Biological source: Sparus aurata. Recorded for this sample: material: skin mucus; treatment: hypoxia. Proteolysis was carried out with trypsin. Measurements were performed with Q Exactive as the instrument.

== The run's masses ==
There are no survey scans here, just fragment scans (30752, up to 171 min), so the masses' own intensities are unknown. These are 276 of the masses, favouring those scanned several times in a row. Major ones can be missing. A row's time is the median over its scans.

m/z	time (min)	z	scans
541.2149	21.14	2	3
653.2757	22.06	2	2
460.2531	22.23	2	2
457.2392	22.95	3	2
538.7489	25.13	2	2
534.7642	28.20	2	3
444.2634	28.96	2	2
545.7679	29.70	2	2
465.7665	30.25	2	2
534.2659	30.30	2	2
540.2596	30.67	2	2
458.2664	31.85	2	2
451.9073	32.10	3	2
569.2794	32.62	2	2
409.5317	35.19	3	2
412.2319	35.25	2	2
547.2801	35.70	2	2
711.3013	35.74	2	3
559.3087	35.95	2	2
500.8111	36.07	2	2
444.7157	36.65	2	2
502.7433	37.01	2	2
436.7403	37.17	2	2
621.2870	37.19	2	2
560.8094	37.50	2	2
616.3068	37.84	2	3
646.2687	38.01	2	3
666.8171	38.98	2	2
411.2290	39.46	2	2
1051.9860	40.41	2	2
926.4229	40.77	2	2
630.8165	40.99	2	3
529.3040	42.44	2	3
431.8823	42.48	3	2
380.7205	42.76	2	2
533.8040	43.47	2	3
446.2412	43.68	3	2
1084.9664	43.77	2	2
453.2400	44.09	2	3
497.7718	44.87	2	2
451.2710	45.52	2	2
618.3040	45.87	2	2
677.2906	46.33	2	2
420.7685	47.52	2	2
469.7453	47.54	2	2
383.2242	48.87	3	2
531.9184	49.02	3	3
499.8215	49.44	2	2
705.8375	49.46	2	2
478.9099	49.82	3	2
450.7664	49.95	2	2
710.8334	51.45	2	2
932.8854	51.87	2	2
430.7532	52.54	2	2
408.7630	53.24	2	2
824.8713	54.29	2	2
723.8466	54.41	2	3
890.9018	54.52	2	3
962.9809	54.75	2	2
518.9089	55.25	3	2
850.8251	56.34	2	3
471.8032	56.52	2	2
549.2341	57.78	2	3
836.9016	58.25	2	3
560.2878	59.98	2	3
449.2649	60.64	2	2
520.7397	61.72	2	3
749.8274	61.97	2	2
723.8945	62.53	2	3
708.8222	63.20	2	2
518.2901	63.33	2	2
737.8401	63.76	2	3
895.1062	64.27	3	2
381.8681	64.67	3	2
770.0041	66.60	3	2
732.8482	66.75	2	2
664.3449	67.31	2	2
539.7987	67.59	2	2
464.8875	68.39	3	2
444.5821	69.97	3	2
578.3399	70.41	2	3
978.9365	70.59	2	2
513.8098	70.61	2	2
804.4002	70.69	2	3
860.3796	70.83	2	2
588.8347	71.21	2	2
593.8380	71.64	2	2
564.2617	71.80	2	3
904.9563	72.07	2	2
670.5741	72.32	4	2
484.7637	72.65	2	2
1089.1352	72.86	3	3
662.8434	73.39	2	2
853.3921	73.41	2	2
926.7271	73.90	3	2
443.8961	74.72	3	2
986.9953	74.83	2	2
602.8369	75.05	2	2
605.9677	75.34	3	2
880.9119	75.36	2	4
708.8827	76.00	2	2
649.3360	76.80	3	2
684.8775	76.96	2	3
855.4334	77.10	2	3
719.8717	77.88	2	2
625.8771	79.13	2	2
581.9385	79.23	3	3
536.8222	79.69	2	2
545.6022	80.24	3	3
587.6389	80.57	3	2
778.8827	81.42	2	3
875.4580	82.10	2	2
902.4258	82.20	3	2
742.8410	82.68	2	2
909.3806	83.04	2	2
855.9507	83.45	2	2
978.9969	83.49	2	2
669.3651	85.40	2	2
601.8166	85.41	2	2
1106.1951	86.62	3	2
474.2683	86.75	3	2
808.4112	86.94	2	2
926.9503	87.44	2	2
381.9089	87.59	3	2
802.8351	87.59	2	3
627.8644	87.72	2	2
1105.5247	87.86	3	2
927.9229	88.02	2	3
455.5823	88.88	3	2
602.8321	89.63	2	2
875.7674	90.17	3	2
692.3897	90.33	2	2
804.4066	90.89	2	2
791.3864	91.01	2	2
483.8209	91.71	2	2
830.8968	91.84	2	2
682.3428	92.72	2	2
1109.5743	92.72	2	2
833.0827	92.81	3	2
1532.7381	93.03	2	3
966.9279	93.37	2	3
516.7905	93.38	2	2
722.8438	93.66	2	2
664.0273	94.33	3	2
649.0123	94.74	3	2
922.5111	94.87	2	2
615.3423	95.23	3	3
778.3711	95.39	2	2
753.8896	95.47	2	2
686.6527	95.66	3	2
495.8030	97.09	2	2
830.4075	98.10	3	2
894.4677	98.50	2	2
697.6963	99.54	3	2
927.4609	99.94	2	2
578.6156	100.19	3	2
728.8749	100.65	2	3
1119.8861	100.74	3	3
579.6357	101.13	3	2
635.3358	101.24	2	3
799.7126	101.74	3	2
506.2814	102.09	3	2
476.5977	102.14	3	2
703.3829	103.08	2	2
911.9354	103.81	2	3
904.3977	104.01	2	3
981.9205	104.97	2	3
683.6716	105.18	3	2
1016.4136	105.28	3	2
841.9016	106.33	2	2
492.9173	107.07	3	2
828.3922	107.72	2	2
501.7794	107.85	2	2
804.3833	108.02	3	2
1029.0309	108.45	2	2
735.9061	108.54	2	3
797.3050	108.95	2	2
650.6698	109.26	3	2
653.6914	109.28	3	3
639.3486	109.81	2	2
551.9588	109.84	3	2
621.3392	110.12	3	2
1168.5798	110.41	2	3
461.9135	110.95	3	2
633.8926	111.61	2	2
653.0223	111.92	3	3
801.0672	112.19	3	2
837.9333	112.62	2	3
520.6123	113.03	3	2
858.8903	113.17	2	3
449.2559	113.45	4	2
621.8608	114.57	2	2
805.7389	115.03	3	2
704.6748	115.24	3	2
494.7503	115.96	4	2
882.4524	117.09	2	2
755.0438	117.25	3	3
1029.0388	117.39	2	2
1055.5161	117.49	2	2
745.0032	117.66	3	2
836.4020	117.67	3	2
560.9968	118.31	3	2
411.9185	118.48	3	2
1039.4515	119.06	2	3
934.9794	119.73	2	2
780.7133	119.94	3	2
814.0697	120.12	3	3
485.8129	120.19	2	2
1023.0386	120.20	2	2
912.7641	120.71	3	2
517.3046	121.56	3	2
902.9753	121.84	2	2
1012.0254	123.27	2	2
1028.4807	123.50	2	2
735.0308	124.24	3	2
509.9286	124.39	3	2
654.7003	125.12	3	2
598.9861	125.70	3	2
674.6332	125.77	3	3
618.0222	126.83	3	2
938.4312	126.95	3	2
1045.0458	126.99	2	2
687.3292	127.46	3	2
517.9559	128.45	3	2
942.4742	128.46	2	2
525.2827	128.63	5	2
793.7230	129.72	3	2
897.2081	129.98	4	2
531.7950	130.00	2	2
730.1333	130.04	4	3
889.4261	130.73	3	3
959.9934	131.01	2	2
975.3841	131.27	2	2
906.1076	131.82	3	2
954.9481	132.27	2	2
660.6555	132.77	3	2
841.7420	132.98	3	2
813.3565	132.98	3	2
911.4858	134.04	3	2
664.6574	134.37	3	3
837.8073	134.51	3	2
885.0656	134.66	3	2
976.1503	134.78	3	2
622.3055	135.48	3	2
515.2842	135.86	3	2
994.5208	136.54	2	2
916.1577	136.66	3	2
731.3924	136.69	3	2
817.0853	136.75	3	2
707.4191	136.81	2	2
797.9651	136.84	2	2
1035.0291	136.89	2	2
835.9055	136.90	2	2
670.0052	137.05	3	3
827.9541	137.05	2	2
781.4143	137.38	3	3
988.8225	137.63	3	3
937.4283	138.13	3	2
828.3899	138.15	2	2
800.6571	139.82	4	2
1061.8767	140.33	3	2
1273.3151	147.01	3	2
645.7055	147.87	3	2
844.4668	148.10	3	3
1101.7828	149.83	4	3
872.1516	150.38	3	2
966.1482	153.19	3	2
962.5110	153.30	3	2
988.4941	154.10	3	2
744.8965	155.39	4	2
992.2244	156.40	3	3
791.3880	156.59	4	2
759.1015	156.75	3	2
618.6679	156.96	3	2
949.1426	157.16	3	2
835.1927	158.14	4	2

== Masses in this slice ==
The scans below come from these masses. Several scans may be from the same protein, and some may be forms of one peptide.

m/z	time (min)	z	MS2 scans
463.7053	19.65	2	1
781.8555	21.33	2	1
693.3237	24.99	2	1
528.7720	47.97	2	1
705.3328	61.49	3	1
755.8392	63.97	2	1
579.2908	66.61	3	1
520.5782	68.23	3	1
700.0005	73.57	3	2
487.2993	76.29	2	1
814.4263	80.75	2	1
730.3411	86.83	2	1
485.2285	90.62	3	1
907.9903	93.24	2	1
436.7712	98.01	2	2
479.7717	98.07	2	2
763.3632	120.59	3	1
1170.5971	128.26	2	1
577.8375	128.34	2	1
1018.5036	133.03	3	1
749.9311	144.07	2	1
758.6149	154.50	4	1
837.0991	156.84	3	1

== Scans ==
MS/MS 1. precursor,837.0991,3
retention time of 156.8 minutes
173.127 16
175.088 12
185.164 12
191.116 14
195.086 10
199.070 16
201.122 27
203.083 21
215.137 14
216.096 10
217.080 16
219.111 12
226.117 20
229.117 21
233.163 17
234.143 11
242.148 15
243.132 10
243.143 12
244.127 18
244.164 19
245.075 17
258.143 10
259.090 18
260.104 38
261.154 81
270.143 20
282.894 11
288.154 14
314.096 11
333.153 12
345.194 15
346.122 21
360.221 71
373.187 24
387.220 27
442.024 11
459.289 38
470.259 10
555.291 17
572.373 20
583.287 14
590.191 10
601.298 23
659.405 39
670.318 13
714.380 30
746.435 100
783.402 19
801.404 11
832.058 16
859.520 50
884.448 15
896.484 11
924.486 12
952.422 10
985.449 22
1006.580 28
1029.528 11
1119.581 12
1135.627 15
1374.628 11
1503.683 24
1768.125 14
Matched peaks: 261.154 y2, 360.221 y3, 459.289 y4, 572.373 y5, 659.405 y6, 746.435 y7, 859.520 y8, 1006.580 y9, 1135.627 y10, 203.083 b2, 260.104 b3, 373.187 b4, 601.298 b6, 714.380 b7, 801.404 b8, 1029.528 b10, 1374.628 b13, 1503.683 b14, 243.143 y2-H2O, 244.127 y2-NH3, 583.287 b6-H2O, 783.402 b8-H2O, 896.484 b9-H2O, 175.088 a2, 345.194 a4, 173.127 internal-LS-CO, 199.070 internal-ES-H2O, 201.122 internal-LS, 217.080 internal-ES, 229.117 internal-LD, 242.148 internal-AGL, 245.075 internal-DE, 259.090 internal-EE, 270.143 internal-LSS-H2O, 288.154 internal-LSS, 346.122 internal-ESE, 387.220 internal-SSLV
ID: MAGLLDLSIDESEEFLSSLVVNK - 0.99

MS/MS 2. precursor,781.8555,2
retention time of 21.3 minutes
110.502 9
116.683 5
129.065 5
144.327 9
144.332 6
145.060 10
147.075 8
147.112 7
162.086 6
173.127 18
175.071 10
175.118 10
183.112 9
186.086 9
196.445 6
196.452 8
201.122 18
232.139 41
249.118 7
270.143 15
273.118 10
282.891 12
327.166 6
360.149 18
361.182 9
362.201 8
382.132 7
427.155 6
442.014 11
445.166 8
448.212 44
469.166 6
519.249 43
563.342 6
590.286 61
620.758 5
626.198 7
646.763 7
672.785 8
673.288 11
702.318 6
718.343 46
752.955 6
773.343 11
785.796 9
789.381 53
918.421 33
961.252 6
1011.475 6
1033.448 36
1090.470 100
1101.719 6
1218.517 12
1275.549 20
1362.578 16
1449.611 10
Matched peaks: 175.118 y1, 232.139 y2, 361.182 y3, 448.212 y4, 519.249 y5, 590.286 y6, 718.343 y7, 789.381 y8, 918.421 y9, 1033.448 y10, 1090.470 y11, 1218.517 y12, 1275.549 y13, 1362.578 y14, 1449.611 y15, 201.122 b2, 672.785 y14-H2O²⁺, 183.112 b2-H2O, 270.143 b3-H2O, 327.166 b4-H2O, 173.127 a2, 773.343 parent-NH3²⁺, 145.060 internal-SG, 147.075 internal-SS-CO, 175.071 internal-SS, 186.086 internal-GQ, 273.118 internal-SGQ, 360.149 internal-SSGQ, 673.288 y14-H2O²⁺ 13C
ID: ISSGQGDEAQAASEGR - 0.99

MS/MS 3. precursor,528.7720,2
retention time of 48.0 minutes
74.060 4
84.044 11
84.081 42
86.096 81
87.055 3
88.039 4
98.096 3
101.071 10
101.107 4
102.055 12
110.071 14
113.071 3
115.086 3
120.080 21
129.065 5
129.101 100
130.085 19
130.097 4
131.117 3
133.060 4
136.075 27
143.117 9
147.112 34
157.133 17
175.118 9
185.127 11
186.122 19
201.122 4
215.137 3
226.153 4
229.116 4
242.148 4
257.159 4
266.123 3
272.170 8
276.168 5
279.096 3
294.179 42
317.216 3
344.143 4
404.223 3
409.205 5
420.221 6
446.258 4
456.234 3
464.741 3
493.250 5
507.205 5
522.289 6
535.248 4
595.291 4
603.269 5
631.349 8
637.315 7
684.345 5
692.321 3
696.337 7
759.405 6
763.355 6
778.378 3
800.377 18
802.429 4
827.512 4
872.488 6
Matched peaks: 147.112 y1, 294.179 y2, 409.205 y3, 522.289 y4, 637.315 y5, 800.377 y6, 464.741 y7²⁺, 493.250 y8²⁺, 129.065 b2, 257.159 b3, 420.221 b4, 535.248 b5, 763.355 b7, 129.101 y1-H2O, 130.085 y1-NH3, 276.168 y2-H2O, 101.071 a2, 186.122 internal-GK, 201.122 internal-DL-CO, 229.116 internal-DL, 279.096 internal-YD, 344.143 internal-DLD, 507.205 internal-YDLD, 84.081 immonium K-NH3, 86.096 immonium L/I, 88.039 immonium D, 101.107 immonium K, 120.080 immonium F, 136.075 immonium Y
ID: AGKYDLDFK - 0.99
Apparently also in the isolation window: AILQNIQTR (2+, m/z 528.81): 175.118 y1, 185.127 b2, 404.223 y3, 631.349 y5, 759.405 y6, 872.488 y7

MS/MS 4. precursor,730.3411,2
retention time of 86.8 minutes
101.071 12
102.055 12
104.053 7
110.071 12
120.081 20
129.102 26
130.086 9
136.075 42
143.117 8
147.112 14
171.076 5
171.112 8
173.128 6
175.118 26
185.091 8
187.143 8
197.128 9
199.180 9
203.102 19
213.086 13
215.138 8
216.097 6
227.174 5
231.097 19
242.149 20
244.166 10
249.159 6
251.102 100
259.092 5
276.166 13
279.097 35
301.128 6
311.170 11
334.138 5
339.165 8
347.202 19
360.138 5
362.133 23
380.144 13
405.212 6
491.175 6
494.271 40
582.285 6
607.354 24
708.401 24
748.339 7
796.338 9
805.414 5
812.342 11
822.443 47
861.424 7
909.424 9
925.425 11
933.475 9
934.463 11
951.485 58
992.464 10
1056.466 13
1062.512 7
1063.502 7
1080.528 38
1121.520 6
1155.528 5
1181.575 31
Matched peaks: 175.118 y1, 276.166 y2, 347.202 y3, 494.271 y4, 607.354 y5, 708.401 y6, 822.443 y7, 951.485 y8, 1080.528 y9, 1181.575 y10, 279.097 b2, 380.144 b3, 805.414 y7-NH3, 933.475 y8-H2O, 934.463 y8-NH3, 1062.512 y9-H2O, 1063.502 y9-NH3, 582.285 y10-H2O²⁺, 362.133 b3-H2O, 491.175 b4-H2O, 251.102 a2, 187.143 internal-TI-CO, 197.128 internal-TI-H2O, 203.102 internal-TE-CO, 213.086 internal-TE-H2O, 215.138 internal-TI, 216.097 internal-NT, 231.097 internal-TE, 259.092 internal-EE, 360.138 internal-TEE, 102.055 immonium E, 120.081 immonium F, 136.075 immonium Y
ID: DYTEENTIFATR - 0.99

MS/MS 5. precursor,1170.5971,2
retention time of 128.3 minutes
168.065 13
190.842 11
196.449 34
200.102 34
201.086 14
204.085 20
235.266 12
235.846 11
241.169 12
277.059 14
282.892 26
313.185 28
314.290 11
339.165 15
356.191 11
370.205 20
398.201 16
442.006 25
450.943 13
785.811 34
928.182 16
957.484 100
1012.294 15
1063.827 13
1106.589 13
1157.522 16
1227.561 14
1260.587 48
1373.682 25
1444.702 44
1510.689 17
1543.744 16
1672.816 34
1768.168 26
Matched peaks: 957.484 y8, 1260.587 y11, 1373.682 y12, 1444.702 y13, 1672.816 y15, 200.102 b2, 313.185 b3, 356.191 internal-QQV, 370.205 internal-QLQ
ID: AQLQQVEVALSTDPENEDLLK - 0.90

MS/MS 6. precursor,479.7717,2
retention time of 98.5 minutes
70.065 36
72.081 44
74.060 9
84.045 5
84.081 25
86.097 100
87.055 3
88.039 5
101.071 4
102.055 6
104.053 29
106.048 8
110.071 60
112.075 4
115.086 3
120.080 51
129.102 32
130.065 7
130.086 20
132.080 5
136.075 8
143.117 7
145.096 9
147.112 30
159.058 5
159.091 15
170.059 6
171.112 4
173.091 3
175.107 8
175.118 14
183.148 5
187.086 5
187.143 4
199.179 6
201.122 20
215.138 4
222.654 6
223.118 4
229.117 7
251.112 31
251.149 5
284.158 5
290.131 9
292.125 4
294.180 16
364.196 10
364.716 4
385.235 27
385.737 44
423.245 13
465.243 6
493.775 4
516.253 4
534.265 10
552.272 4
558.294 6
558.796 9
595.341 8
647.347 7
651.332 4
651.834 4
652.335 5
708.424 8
Matched peaks: 147.112 y1, 294.180 y2, 595.341 y5, 708.424 y6, 423.245 y7²⁺, 251.112 b2, 364.196 b3, 465.243 b4, 552.272 b5, 129.102 y1-H2O, 130.086 y1-NH3, 534.265 b5-H2O, 647.347 b6-H2O, 223.118 a2, 187.143 internal-LT-CO, 201.122 internal-SL, 215.138 internal-LT, 251.149 internal-HL, 74.060 immonium T, 84.081 immonium K-NH3, 86.097 immonium L/I, 110.071 immonium H, 120.080 immonium F
ID: (+42.01)-AHLTSLFK - 0.99

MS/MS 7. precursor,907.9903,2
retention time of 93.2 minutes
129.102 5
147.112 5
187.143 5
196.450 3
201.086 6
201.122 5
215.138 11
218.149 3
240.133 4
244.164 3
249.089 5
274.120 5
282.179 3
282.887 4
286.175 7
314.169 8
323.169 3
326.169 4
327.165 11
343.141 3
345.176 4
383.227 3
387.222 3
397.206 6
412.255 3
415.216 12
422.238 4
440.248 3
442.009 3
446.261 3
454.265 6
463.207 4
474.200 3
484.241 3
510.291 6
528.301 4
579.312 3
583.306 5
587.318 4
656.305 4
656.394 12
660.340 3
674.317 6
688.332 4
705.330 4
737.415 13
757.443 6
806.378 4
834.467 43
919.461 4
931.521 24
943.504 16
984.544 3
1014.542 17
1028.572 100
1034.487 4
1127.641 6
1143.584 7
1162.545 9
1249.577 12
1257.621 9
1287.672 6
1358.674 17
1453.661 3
Matched peaks: 147.112 y1, 244.164 y2, 737.415 y7, 834.467 y8, 931.521 y9, 1028.572 y10, 1127.641 y11, 1287.672 y12, 215.138 b2, 286.175 b3, 415.216 b4, 528.301 b5, 688.332 b6, 129.102 y1-H2O, 397.206 b4-H2O, 510.291 b5-H2O, 187.143 a2, 387.222 a4, 660.340 a6, 201.086 internal-AE, 274.120 internal-IC(+57.02), 314.169 internal-LAE, 474.200 internal-AEIC(+57.02), 587.318 internal-PPPPPT
ID: TLAEIC(+57.02)VPPPPPTPTPK - 0.99

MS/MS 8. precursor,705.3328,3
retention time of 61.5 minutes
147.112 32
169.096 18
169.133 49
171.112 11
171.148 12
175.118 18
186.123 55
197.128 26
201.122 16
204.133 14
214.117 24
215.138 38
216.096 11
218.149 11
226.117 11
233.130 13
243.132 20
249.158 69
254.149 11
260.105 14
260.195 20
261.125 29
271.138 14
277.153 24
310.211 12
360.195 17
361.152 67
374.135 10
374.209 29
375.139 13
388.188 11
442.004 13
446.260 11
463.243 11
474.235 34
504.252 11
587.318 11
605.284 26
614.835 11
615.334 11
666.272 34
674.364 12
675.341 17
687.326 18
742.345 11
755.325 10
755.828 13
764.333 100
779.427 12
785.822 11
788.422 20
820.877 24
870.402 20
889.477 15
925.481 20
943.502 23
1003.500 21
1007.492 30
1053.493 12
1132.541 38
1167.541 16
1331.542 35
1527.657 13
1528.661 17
Matched peaks: 147.112 y1, 605.284 y5, 742.345 y6, 870.402 y8, 1331.542 y13, 666.272 y13²⁺, 1527.657 y15, 764.333 y15²⁺, 820.877 y16²⁺, 214.117 b2, 361.152 b3, 474.235 b4, 587.318 b5, 755.325 y15-H2O²⁺, 186.123 a2, 254.149 internal-PVG, 310.211 internal-LPV, 360.195 internal-VM(+15.99)L, 374.209 internal-M(+15.99)LL, 755.828 y15-H2O²⁺ 13C, 1528.661 y15 13C
ID: NVM(+15.99)LLPVGSSDDGAHSQNEK - 0.90

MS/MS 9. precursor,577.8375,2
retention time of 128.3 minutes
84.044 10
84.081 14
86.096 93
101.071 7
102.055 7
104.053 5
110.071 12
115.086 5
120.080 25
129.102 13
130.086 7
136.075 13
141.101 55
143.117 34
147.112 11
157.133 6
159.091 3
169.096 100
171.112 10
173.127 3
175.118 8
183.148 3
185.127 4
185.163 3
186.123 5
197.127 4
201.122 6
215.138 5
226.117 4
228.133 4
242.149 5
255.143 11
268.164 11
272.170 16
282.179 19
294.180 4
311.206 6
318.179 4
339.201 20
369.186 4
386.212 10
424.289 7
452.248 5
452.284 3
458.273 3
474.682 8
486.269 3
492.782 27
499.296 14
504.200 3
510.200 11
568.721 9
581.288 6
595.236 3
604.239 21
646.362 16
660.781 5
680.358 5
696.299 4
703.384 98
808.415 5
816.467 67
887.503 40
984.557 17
Matched peaks: 175.118 y1, 272.170 y2, 386.212 y3, 499.296 y4, 646.362 y5, 703.384 y6, 816.467 y7, 887.503 y8, 984.557 y9, 492.782 y9²⁺, 171.112 b2, 268.164 b3, 339.201 b4, 452.284 b5, 255.143 y2-NH3, 369.186 y3-NH3, 143.117 a2, 311.206 a4, 424.289 a5, 141.101 internal-PA-CO, 157.133 internal-AL-CO, 169.096 internal-PA, 185.127 internal-AL, 228.133 internal-LN, 242.149 internal-ALG, 282.179 internal-LPA, 318.179 internal-LGF, 486.269 internal-PALGF, 86.096 immonium L/I, 120.080 immonium F
ID: GLPALGFLNPR - 0.99

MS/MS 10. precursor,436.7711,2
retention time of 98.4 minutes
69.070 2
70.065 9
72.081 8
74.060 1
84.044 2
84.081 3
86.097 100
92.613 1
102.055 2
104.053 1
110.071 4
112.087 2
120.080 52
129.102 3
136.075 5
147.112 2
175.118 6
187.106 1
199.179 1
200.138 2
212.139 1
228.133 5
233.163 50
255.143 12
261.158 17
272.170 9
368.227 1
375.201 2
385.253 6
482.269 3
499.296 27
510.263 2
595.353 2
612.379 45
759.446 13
Matched peaks: 175.118 y1, 272.170 y2, 385.253 y3, 499.296 y4, 612.379 y5, 759.446 y6, 261.158 b2, 255.143 y2-NH3, 368.227 y3-NH3, 482.269 y4-NH3, 595.353 y5-NH3, 233.163 a2, 200.138 internal-IN-CO, 228.133 internal-IN, 375.201 internal-FIN, 70.065 immonium P, 86.097 immonium L/I, 112.087 immonium R-NH3, 120.080 immonium F
ID: LFINLPR - 0.98

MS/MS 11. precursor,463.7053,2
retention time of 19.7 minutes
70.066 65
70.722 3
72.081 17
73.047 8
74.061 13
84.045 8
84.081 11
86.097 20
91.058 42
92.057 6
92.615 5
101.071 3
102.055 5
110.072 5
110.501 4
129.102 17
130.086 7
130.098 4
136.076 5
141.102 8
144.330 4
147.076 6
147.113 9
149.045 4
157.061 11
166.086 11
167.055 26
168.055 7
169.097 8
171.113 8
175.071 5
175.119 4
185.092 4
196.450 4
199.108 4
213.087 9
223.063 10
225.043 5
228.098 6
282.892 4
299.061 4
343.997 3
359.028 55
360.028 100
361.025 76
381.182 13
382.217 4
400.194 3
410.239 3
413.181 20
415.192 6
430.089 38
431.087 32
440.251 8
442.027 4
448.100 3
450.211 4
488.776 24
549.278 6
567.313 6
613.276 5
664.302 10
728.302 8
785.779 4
Matched peaks: 175.119 y1, 450.211 y3, 613.276 y4, 728.302 y5, 413.181 y6²⁺, 199.108 b2, 549.278 y4-CH4SO, 664.302 y5-CH4SO, 381.182 y6-CH4SO²⁺, 74.061 a1, 171.113 a2, 70.066 immonium P, 84.045 immonium Q-NH3, 101.071 immonium Q, 136.076 immonium Y
ID: TPDYQM(+15.99)R - 0.99

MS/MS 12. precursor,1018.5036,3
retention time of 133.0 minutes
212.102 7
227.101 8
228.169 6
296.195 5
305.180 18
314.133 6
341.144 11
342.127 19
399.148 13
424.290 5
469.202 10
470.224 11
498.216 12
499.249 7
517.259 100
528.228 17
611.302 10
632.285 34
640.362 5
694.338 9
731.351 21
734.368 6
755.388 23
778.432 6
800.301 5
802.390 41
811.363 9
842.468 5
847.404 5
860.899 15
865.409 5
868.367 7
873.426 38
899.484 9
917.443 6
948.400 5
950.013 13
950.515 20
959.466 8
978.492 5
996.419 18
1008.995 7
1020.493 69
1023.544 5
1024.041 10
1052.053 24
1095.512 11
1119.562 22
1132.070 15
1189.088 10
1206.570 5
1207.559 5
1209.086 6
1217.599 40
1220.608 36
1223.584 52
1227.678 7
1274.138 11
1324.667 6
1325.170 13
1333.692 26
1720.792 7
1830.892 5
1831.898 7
Matched peaks: 305.180 y3, 517.259 y5, 632.285 y6, 731.351 y7, 802.390 y8, 873.426 y9, 1020.493 y10, 1119.562 y11, 1220.608 y12, 1333.692 y13, 1830.892 y18, 1207.559 y23²⁺, 228.169 b2, 424.290 b4, 640.362 b6, 755.388 b7, 1223.584 b11, 811.363 b15²⁺, 1720.792 b16, 860.899 b16²⁺, 917.443 b17²⁺, 499.249 y5-H2O, 1008.995 b19-NH3²⁺, 212.102 internal-PN, 227.101 internal-PE, 296.195 internal-VPV, 314.133 internal-PDT, 341.144 internal-PNE, 342.127 internal-EDP, 399.148 internal-PEDG, 469.202 internal-PNEQ, 498.216 internal-PEDGV, 528.228 internal-PVSED, 611.302 internal-PEDGVI, 1831.898 y18 13C
ID: KVPVSEDPNEQPEDGVITVFAAVDPDTGK - 0.99

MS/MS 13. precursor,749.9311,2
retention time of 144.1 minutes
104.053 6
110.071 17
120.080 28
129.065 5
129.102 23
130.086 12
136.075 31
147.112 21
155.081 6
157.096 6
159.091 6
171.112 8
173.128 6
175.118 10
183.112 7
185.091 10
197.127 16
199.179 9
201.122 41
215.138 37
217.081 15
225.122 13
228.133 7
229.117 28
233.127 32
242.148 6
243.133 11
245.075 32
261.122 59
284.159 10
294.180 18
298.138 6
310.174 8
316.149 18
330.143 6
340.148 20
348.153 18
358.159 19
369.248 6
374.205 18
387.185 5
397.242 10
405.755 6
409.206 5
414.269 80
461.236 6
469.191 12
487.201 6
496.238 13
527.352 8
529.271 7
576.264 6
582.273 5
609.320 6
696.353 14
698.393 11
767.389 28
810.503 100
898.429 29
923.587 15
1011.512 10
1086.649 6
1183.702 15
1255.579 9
Matched peaks: 147.112 y1, 414.269 y4, 527.352 y5, 810.503 y8, 405.755 y8²⁺, 923.587 y9, 1086.649 y10, 1183.702 y11, 229.117 b2, 316.149 b3, 576.264 b5, 129.102 y1-H2O, 130.086 y1-NH3, 397.242 y4-NH3, 298.138 b3-H2O, 201.122 a2, 284.159 internal-PSV, 330.143 internal-SPY-H2O, 348.153 internal-SPY, 374.205 internal-PYL, 461.236 internal-LSPY, 136.075 immonium Y
ID: DLSPYLPSVIPGLK - 0.99

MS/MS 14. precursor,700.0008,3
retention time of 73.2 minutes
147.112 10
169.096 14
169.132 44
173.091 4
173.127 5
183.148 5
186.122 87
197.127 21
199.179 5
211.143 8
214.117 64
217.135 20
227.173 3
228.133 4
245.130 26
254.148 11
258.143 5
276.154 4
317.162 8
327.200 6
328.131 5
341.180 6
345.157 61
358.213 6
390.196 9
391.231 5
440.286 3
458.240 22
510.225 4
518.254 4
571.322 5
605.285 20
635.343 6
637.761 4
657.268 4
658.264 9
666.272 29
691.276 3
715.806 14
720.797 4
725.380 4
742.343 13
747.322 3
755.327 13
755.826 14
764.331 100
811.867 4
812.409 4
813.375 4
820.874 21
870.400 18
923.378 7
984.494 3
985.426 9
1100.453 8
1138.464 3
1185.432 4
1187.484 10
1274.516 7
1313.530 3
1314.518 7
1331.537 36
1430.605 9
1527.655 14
Relative to scan 8, the neutral mass is about 16.00 Da lighter. The peaks in common include scan 8's y5, y6, y8, y13, y13²⁺, y15, y15²⁺ and y16²⁺. Moved by the same mass: scan 8's b3 to 345.157, b4 to 458.240, b5 to 571.322.
Matched peaks: 147.112 y1, 276.154 y2, 390.196 y3, 518.254 y4, 605.285 y5, 742.343 y6, 813.375 y7, 870.400 y8, 985.426 y9, 1100.453 y10, 1187.484 y11, 1274.516 y12, 637.761 y12²⁺, 1331.537 y13, 666.272 y13²⁺, 1430.605 y14, 715.806 y14²⁺, 1527.655 y15, 764.331 y15²⁺, 820.874 y16²⁺, 214.117 b2, 345.157 b3, 458.240 b4, 571.322 b5, 258.143 y2-H2O, 1313.530 y13-H2O, 1314.518 y13-NH3, 657.268 y13-H2O²⁺, 755.327 y15-H2O²⁺, 755.826 y15-NH3²⁺, 811.867 y16-H2O²⁺, 328.131 b3-NH3, 186.122 a2, 317.162 a3, 169.132 internal-PV-CO, 183.148 internal-LP-CO, 197.127 internal-PV, 199.179 internal-LL-CO, 211.143 internal-LP, 217.135 internal-ML-CO, 227.173 internal-LL, 245.130 internal-ML, 254.148 internal-PVG, 341.180 internal-PVGS, 358.213 internal-MLL
ID: NVMLLPVGSSDDGAHSQNEK - 0.99

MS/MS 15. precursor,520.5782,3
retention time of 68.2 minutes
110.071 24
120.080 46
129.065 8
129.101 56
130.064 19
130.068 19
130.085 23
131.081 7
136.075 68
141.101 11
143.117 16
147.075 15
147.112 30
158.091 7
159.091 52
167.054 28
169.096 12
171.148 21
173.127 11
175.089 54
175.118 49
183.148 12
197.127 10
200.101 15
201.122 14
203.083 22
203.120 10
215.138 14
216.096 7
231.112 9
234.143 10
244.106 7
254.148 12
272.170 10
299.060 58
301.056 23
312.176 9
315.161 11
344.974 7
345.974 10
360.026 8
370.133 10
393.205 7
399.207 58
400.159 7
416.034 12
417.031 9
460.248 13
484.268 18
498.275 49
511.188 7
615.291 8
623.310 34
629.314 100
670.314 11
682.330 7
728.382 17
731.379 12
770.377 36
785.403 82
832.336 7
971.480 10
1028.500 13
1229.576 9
Matched peaks: 175.118 y1, 312.176 y2, 399.207 y3, 498.275 y4, 629.314 y5, 315.161 y5²⁺, 728.382 y6, 785.403 y7, 393.205 y7²⁺, 971.480 y8, 1028.500 y9, 1229.576 y11, 615.291 y11²⁺, 203.083 b2, 832.336 b8, 158.091 y1-NH3, 670.314 y12-H2O²⁺, 400.159 b4-H2O, 175.089 a2, 200.101 internal-AQ, 203.120 internal-VM-CO, 216.096 internal-QS, 231.112 internal-VM, 244.106 internal-GW, 110.071 immonium H, 159.091 immonium W
ID: MAQSNGWGVMVSHR - 0.99

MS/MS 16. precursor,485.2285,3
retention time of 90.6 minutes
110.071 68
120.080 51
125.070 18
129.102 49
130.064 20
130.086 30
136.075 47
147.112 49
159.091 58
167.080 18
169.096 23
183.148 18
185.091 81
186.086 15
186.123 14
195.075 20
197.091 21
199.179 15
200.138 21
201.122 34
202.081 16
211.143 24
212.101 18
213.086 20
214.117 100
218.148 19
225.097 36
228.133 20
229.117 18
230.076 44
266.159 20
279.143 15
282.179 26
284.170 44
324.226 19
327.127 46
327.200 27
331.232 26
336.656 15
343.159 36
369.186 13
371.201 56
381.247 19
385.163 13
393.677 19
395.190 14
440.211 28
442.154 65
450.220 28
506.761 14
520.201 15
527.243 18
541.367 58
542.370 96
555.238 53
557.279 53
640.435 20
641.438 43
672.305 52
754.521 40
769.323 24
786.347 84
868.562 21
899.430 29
Matched peaks: 147.112 y1, 284.170 y2, 371.201 y3, 557.279 y4, 279.143 y4²⁺, 672.305 y5, 336.656 y5²⁺, 786.347 y6, 393.677 y6²⁺, 899.430 y7, 450.220 y7²⁺, 506.761 y8²⁺, 213.086 b2, 327.127 b3, 442.154 b4, 555.238 b5, 129.102 y1-H2O, 130.086 y1-NH3, 266.159 y2-H2O, 769.323 y6-NH3, 385.163 y6-NH3²⁺, 195.075 b2-H2O, 185.091 a2, 527.243 a5, 200.138 internal-LN-CO, 201.122 internal-DL-CO, 202.081 internal-ND-CO, 212.101 internal-PN, 225.097 internal-SH, 228.133 internal-LN, 229.117 internal-DL, 230.076 internal-ND, 343.159 internal-NDL, 440.211 internal-PNDL, 110.071 immonium H, 159.091 immonium W
ID: DPNDLLNDWSHK - 0.98
Apparently also in the isolation window: VNIVPILAK (2+, m/z 483.82): 214.117 b2, 218.148 y2, 327.200 b3, 331.232 y3, 541.367 y5, 640.435 y6

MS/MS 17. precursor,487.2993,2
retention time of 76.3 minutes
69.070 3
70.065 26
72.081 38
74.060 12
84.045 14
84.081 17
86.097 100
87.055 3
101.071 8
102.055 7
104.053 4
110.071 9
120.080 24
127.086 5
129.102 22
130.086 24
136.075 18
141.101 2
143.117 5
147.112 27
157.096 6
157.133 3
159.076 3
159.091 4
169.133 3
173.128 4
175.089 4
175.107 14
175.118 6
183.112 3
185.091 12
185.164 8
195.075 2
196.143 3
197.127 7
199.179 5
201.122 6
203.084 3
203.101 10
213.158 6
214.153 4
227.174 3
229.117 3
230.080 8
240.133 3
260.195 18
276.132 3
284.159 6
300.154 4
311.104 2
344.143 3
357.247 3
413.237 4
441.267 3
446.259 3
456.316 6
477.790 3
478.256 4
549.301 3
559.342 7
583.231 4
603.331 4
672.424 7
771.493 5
Matched peaks: 147.112 y1, 260.195 y2, 446.259 y4, 559.342 y5, 672.424 y6, 129.102 y1-H2O, 130.086 y1-NH3, 284.159 b3-H2O, 74.060 a1, 300.154 internal-IGE, 413.237 internal-LIGE, 84.045 immonium E-H2O, 84.081 immonium K-NH3, 86.097 immonium L/I, 102.055 immonium E
ID: TSLLIGELK - 0.99

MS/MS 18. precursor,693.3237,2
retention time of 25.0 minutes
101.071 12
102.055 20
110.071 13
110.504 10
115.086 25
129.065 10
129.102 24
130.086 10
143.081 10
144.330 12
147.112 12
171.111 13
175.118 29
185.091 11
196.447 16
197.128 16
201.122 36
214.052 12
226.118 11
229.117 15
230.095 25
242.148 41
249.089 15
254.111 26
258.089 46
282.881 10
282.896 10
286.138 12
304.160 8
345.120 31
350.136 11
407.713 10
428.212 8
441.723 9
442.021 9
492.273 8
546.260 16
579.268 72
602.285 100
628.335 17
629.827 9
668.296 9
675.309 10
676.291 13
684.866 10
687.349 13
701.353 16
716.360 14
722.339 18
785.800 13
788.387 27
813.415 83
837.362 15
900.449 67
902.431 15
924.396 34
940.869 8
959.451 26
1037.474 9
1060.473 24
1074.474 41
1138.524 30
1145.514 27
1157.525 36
Matched peaks: 175.118 y1, 304.160 y2, 546.260 y4, 716.360 y6, 813.415 y7, 900.449 y8, 1060.473 y9, 1157.525 y10, 579.268 y10²⁺, 229.117 b2, 441.723 y8-H2O²⁺, 201.122 a2, 345.120 internal-PC(+57.02)S, 101.071 immonium Q, 102.055 immonium E
ID: VEPC(+57.02)SPAVNQER - 0.90

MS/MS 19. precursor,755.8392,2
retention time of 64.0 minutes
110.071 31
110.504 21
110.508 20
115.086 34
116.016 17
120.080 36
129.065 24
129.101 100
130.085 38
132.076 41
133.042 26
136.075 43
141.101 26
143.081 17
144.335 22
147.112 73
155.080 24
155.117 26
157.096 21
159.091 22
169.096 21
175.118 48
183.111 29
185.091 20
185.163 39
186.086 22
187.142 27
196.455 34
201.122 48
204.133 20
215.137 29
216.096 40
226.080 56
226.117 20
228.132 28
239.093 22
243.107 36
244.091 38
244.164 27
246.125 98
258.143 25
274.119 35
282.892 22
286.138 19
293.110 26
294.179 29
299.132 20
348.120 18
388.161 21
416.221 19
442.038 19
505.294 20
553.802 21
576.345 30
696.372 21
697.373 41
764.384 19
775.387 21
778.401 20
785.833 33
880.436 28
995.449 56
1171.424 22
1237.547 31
Matched peaks: 147.112 y1, 505.294 y5, 778.401 y7, 995.449 y9, 1237.547 y11, 274.119 b2, 388.161 b3, 129.101 y1-H2O, 130.085 y1-NH3, 133.042 a1, 246.125 a2, 258.143 internal-GSI, 159.091 immonium W
ID: C(+57.02)LNQGC(+57.02)SWTGSIK - 0.99

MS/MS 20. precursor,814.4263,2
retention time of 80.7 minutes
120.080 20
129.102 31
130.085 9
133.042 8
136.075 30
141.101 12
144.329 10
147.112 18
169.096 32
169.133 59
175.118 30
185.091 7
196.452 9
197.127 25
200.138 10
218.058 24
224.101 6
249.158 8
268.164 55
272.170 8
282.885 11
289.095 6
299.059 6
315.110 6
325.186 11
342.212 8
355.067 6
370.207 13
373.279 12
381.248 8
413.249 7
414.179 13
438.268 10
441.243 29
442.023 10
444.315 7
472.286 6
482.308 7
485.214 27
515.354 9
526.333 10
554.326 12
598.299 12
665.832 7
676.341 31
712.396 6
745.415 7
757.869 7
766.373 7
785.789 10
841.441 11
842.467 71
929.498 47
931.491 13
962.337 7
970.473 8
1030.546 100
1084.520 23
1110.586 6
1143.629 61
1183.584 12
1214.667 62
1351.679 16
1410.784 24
Matched peaks: 175.118 y1, 272.170 y2, 482.308 y4, 712.396 y6, 841.441 y7, 970.473 y8, 1084.520 y9, 1183.584 y10, 1351.679 y12, 676.341 y12²⁺, 757.869 y13²⁺, 249.158 a2, 136.075 immonium Y
ID: LYPAVNEEETPLPR - 0.90

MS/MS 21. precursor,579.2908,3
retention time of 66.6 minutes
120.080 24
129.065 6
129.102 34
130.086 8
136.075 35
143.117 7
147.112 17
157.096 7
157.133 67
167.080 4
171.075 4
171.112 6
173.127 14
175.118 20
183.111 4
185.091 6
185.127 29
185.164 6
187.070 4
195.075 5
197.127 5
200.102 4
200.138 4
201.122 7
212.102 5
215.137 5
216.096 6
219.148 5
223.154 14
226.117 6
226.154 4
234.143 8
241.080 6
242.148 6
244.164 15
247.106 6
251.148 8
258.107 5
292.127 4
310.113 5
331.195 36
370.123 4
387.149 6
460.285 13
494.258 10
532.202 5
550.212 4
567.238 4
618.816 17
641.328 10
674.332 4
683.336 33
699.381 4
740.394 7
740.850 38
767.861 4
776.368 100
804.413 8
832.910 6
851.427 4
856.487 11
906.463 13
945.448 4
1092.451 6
Matched peaks: 175.118 y1, 460.285 y4, 618.816 y10²⁺, 683.336 y11²⁺, 740.850 y12²⁺, 776.368 y13²⁺, 832.910 y14²⁺, 185.127 b2, 674.332 y11-H2O²⁺, 767.861 y13-NH3²⁺, 157.133 a2, 187.070 internal-AD, 136.075 immonium Y
ID: ALADENEYVRDTALR - 0.99
Apparently also in the isolation window: QEEYQTSQVFYPSK (3+, m/z 578.61): 147.112 y1, 234.143 y2, 258.107 b2, 331.195 y3, 387.149 b3, 494.258 y4, 550.212 b4, 641.328 y5, 740.394 y6

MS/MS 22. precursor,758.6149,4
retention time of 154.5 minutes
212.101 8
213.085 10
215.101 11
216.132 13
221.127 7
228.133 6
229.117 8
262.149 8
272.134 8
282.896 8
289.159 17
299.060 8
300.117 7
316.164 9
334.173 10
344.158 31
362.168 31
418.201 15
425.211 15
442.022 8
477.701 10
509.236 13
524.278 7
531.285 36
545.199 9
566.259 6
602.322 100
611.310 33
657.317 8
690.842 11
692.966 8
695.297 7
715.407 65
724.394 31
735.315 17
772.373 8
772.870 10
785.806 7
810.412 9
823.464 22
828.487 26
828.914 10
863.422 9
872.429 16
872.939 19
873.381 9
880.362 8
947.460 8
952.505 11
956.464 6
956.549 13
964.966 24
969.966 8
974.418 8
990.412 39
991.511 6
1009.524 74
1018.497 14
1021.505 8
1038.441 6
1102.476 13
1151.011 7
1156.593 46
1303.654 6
Matched peaks: 289.159 y2, 418.201 y3, 531.285 y4, 602.322 y5, 715.407 y6, 828.487 y7, 956.549 y8, 1303.654 y11, 1038.441 b19²⁺, 1102.476 b20²⁺, 272.134 y2-NH3, 1009.524 y18-H2O²⁺, 213.085 b2-H2O, 300.117 b3-H2O, 215.101 b4-NH3²⁺
ID: (+42.01)-STSKSNM(+15.99)SDLGQSLYAM(+15.99)AEQLIALENR - 0.90

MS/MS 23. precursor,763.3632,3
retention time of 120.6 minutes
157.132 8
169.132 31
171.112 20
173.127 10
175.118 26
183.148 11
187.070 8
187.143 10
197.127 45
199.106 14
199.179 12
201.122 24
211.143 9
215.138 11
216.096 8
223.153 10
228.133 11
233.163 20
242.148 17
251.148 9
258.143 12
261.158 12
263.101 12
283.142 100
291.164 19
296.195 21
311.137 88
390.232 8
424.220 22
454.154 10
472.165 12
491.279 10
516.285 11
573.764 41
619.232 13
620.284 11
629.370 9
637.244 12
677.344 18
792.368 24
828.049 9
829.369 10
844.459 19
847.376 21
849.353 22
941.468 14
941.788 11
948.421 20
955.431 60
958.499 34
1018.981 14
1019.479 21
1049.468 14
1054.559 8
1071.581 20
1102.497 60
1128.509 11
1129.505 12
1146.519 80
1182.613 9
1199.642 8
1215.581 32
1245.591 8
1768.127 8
Matched peaks: 620.284 y5, 849.353 y7, 948.421 y8, 1049.468 y9, 1146.519 y10, 573.764 y10²⁺, 1245.591 y11, 637.244 b6, 847.376 b8, 258.143 y2-H2O, 1128.509 y10-H2O, 472.165 b5-H2O, 619.232 b6-H2O, 829.369 b8-H2O, 296.195 internal-PVV, 1129.505 y10-H2O 13C
ID: ESGTDFPIPVVPTVNDNETEK - 0.90
Apparently also in the isolation window: FDIQANSTTLQLNSQLNNIR (3+, m/z 764.07): 175.118 y1, 263.101 b2, 516.285 y4, 629.370 y5, 844.459 y7, 958.499 y8, 1071.581 y9, 1199.642 y10

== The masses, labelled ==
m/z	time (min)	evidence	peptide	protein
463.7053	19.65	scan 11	TPDYQM(+15.99)R	OCLN
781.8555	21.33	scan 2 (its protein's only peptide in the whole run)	ISSGQGDEAQAASEGR	MIER1 (rests on one peptide)
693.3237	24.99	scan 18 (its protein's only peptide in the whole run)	VEPC(+57.02)SPAVNQER	Mediator of RNA polymerase II transcription subunit 30 (A0A671VQ57) (rests on one peptide)
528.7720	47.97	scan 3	AGKYDLDFK	ENO1
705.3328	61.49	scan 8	NVM(+15.99)LLPVGSSDDGAHSQNEK	CNDP2
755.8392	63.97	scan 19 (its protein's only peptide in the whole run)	C(+57.02)LNQGC(+57.02)SWTGSIK	traf2b (rests on one peptide)
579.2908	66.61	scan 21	ALADENEYVRDTALR	GCN1
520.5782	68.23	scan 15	MAQSNGWGVMVSHR	ENO1
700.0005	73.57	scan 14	NVMLLPVGSSDDGAHSQNEK	CNDP2
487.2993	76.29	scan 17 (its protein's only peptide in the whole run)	TSLLIGELK	Ig-like domain-containing protein (A0A671TM78) (rests on one peptide)
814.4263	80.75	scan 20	LYPAVNEEETPLPR	RANBP10
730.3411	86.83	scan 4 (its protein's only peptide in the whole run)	DYTEENTIFATR	PBDC1 (rests on one peptide)
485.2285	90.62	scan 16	DPNDLLNDWSHK	PSMD12
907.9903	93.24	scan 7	TLAEIC(+57.02)VPPPPPTPTPK	Uncharacterized LOC115591284 (A0A671UTC1)
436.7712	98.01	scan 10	LFINLPR	TXNL1
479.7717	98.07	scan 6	(+42.01)-AHLTSLFK	CNDP2
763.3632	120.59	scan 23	ESGTDFPIPVVPTVNDNETEK	septin4b
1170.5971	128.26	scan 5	AQLQQVEVALSTDPENEDLLK	SMNDC1
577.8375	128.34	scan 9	GLPALGFLNPR	TPP1
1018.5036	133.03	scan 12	KVPVSEDPNEQPEDGVITVFAAVDPDTGK	Uncharacterized LOC115591284 (A0A671UTC1)
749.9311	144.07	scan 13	DLSPYLPSVIPGLK	GCN1
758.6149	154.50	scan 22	(+42.01)-STSKSNM(+15.99)SDLGQSLYAM(+15.99)AEQLIALENR	Complement C1q-like protein 4 (A0A671VUP3)
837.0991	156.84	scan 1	MAGLLDLSIDESEEFLSSLVVNK	PSMD12

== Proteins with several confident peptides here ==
- Scans 1 and 16: 2 peptides of 26S proteasome non-ATPase regulatory subunit 12 (PSMD12, A0A2R2YUM9). These scans cover residues 378-400 and 420-431 of its 456 residues.
- Scans 3 and 15: 2 peptides of phosphopyruvate hydratase (ENO1, A0A671TRG5). These scans cover residues 254-262 and 359-372 of its 435 residues.
- Scans 6, 8 and 14: 2 peptides of Cytosolic non-specific dipeptidase (CNDP2, A0A671W6L7). These scans cover residues 2-9 and 431-450 of its 474 residues.
- Scans 7 and 12: 2 peptides of Uncharacterized LOC115591284 (LOC115591284, A0A671UTC1). These scans cover residues 512-540 and 951-967 of its 2029 residues.
- Scans 13 and 21: 2 peptides of GCN1 activator of EIF2AK4 (GCN1, A0A671VNW3). These scans cover residues 1636-1649 and 1771-1785 of its 2656 residues.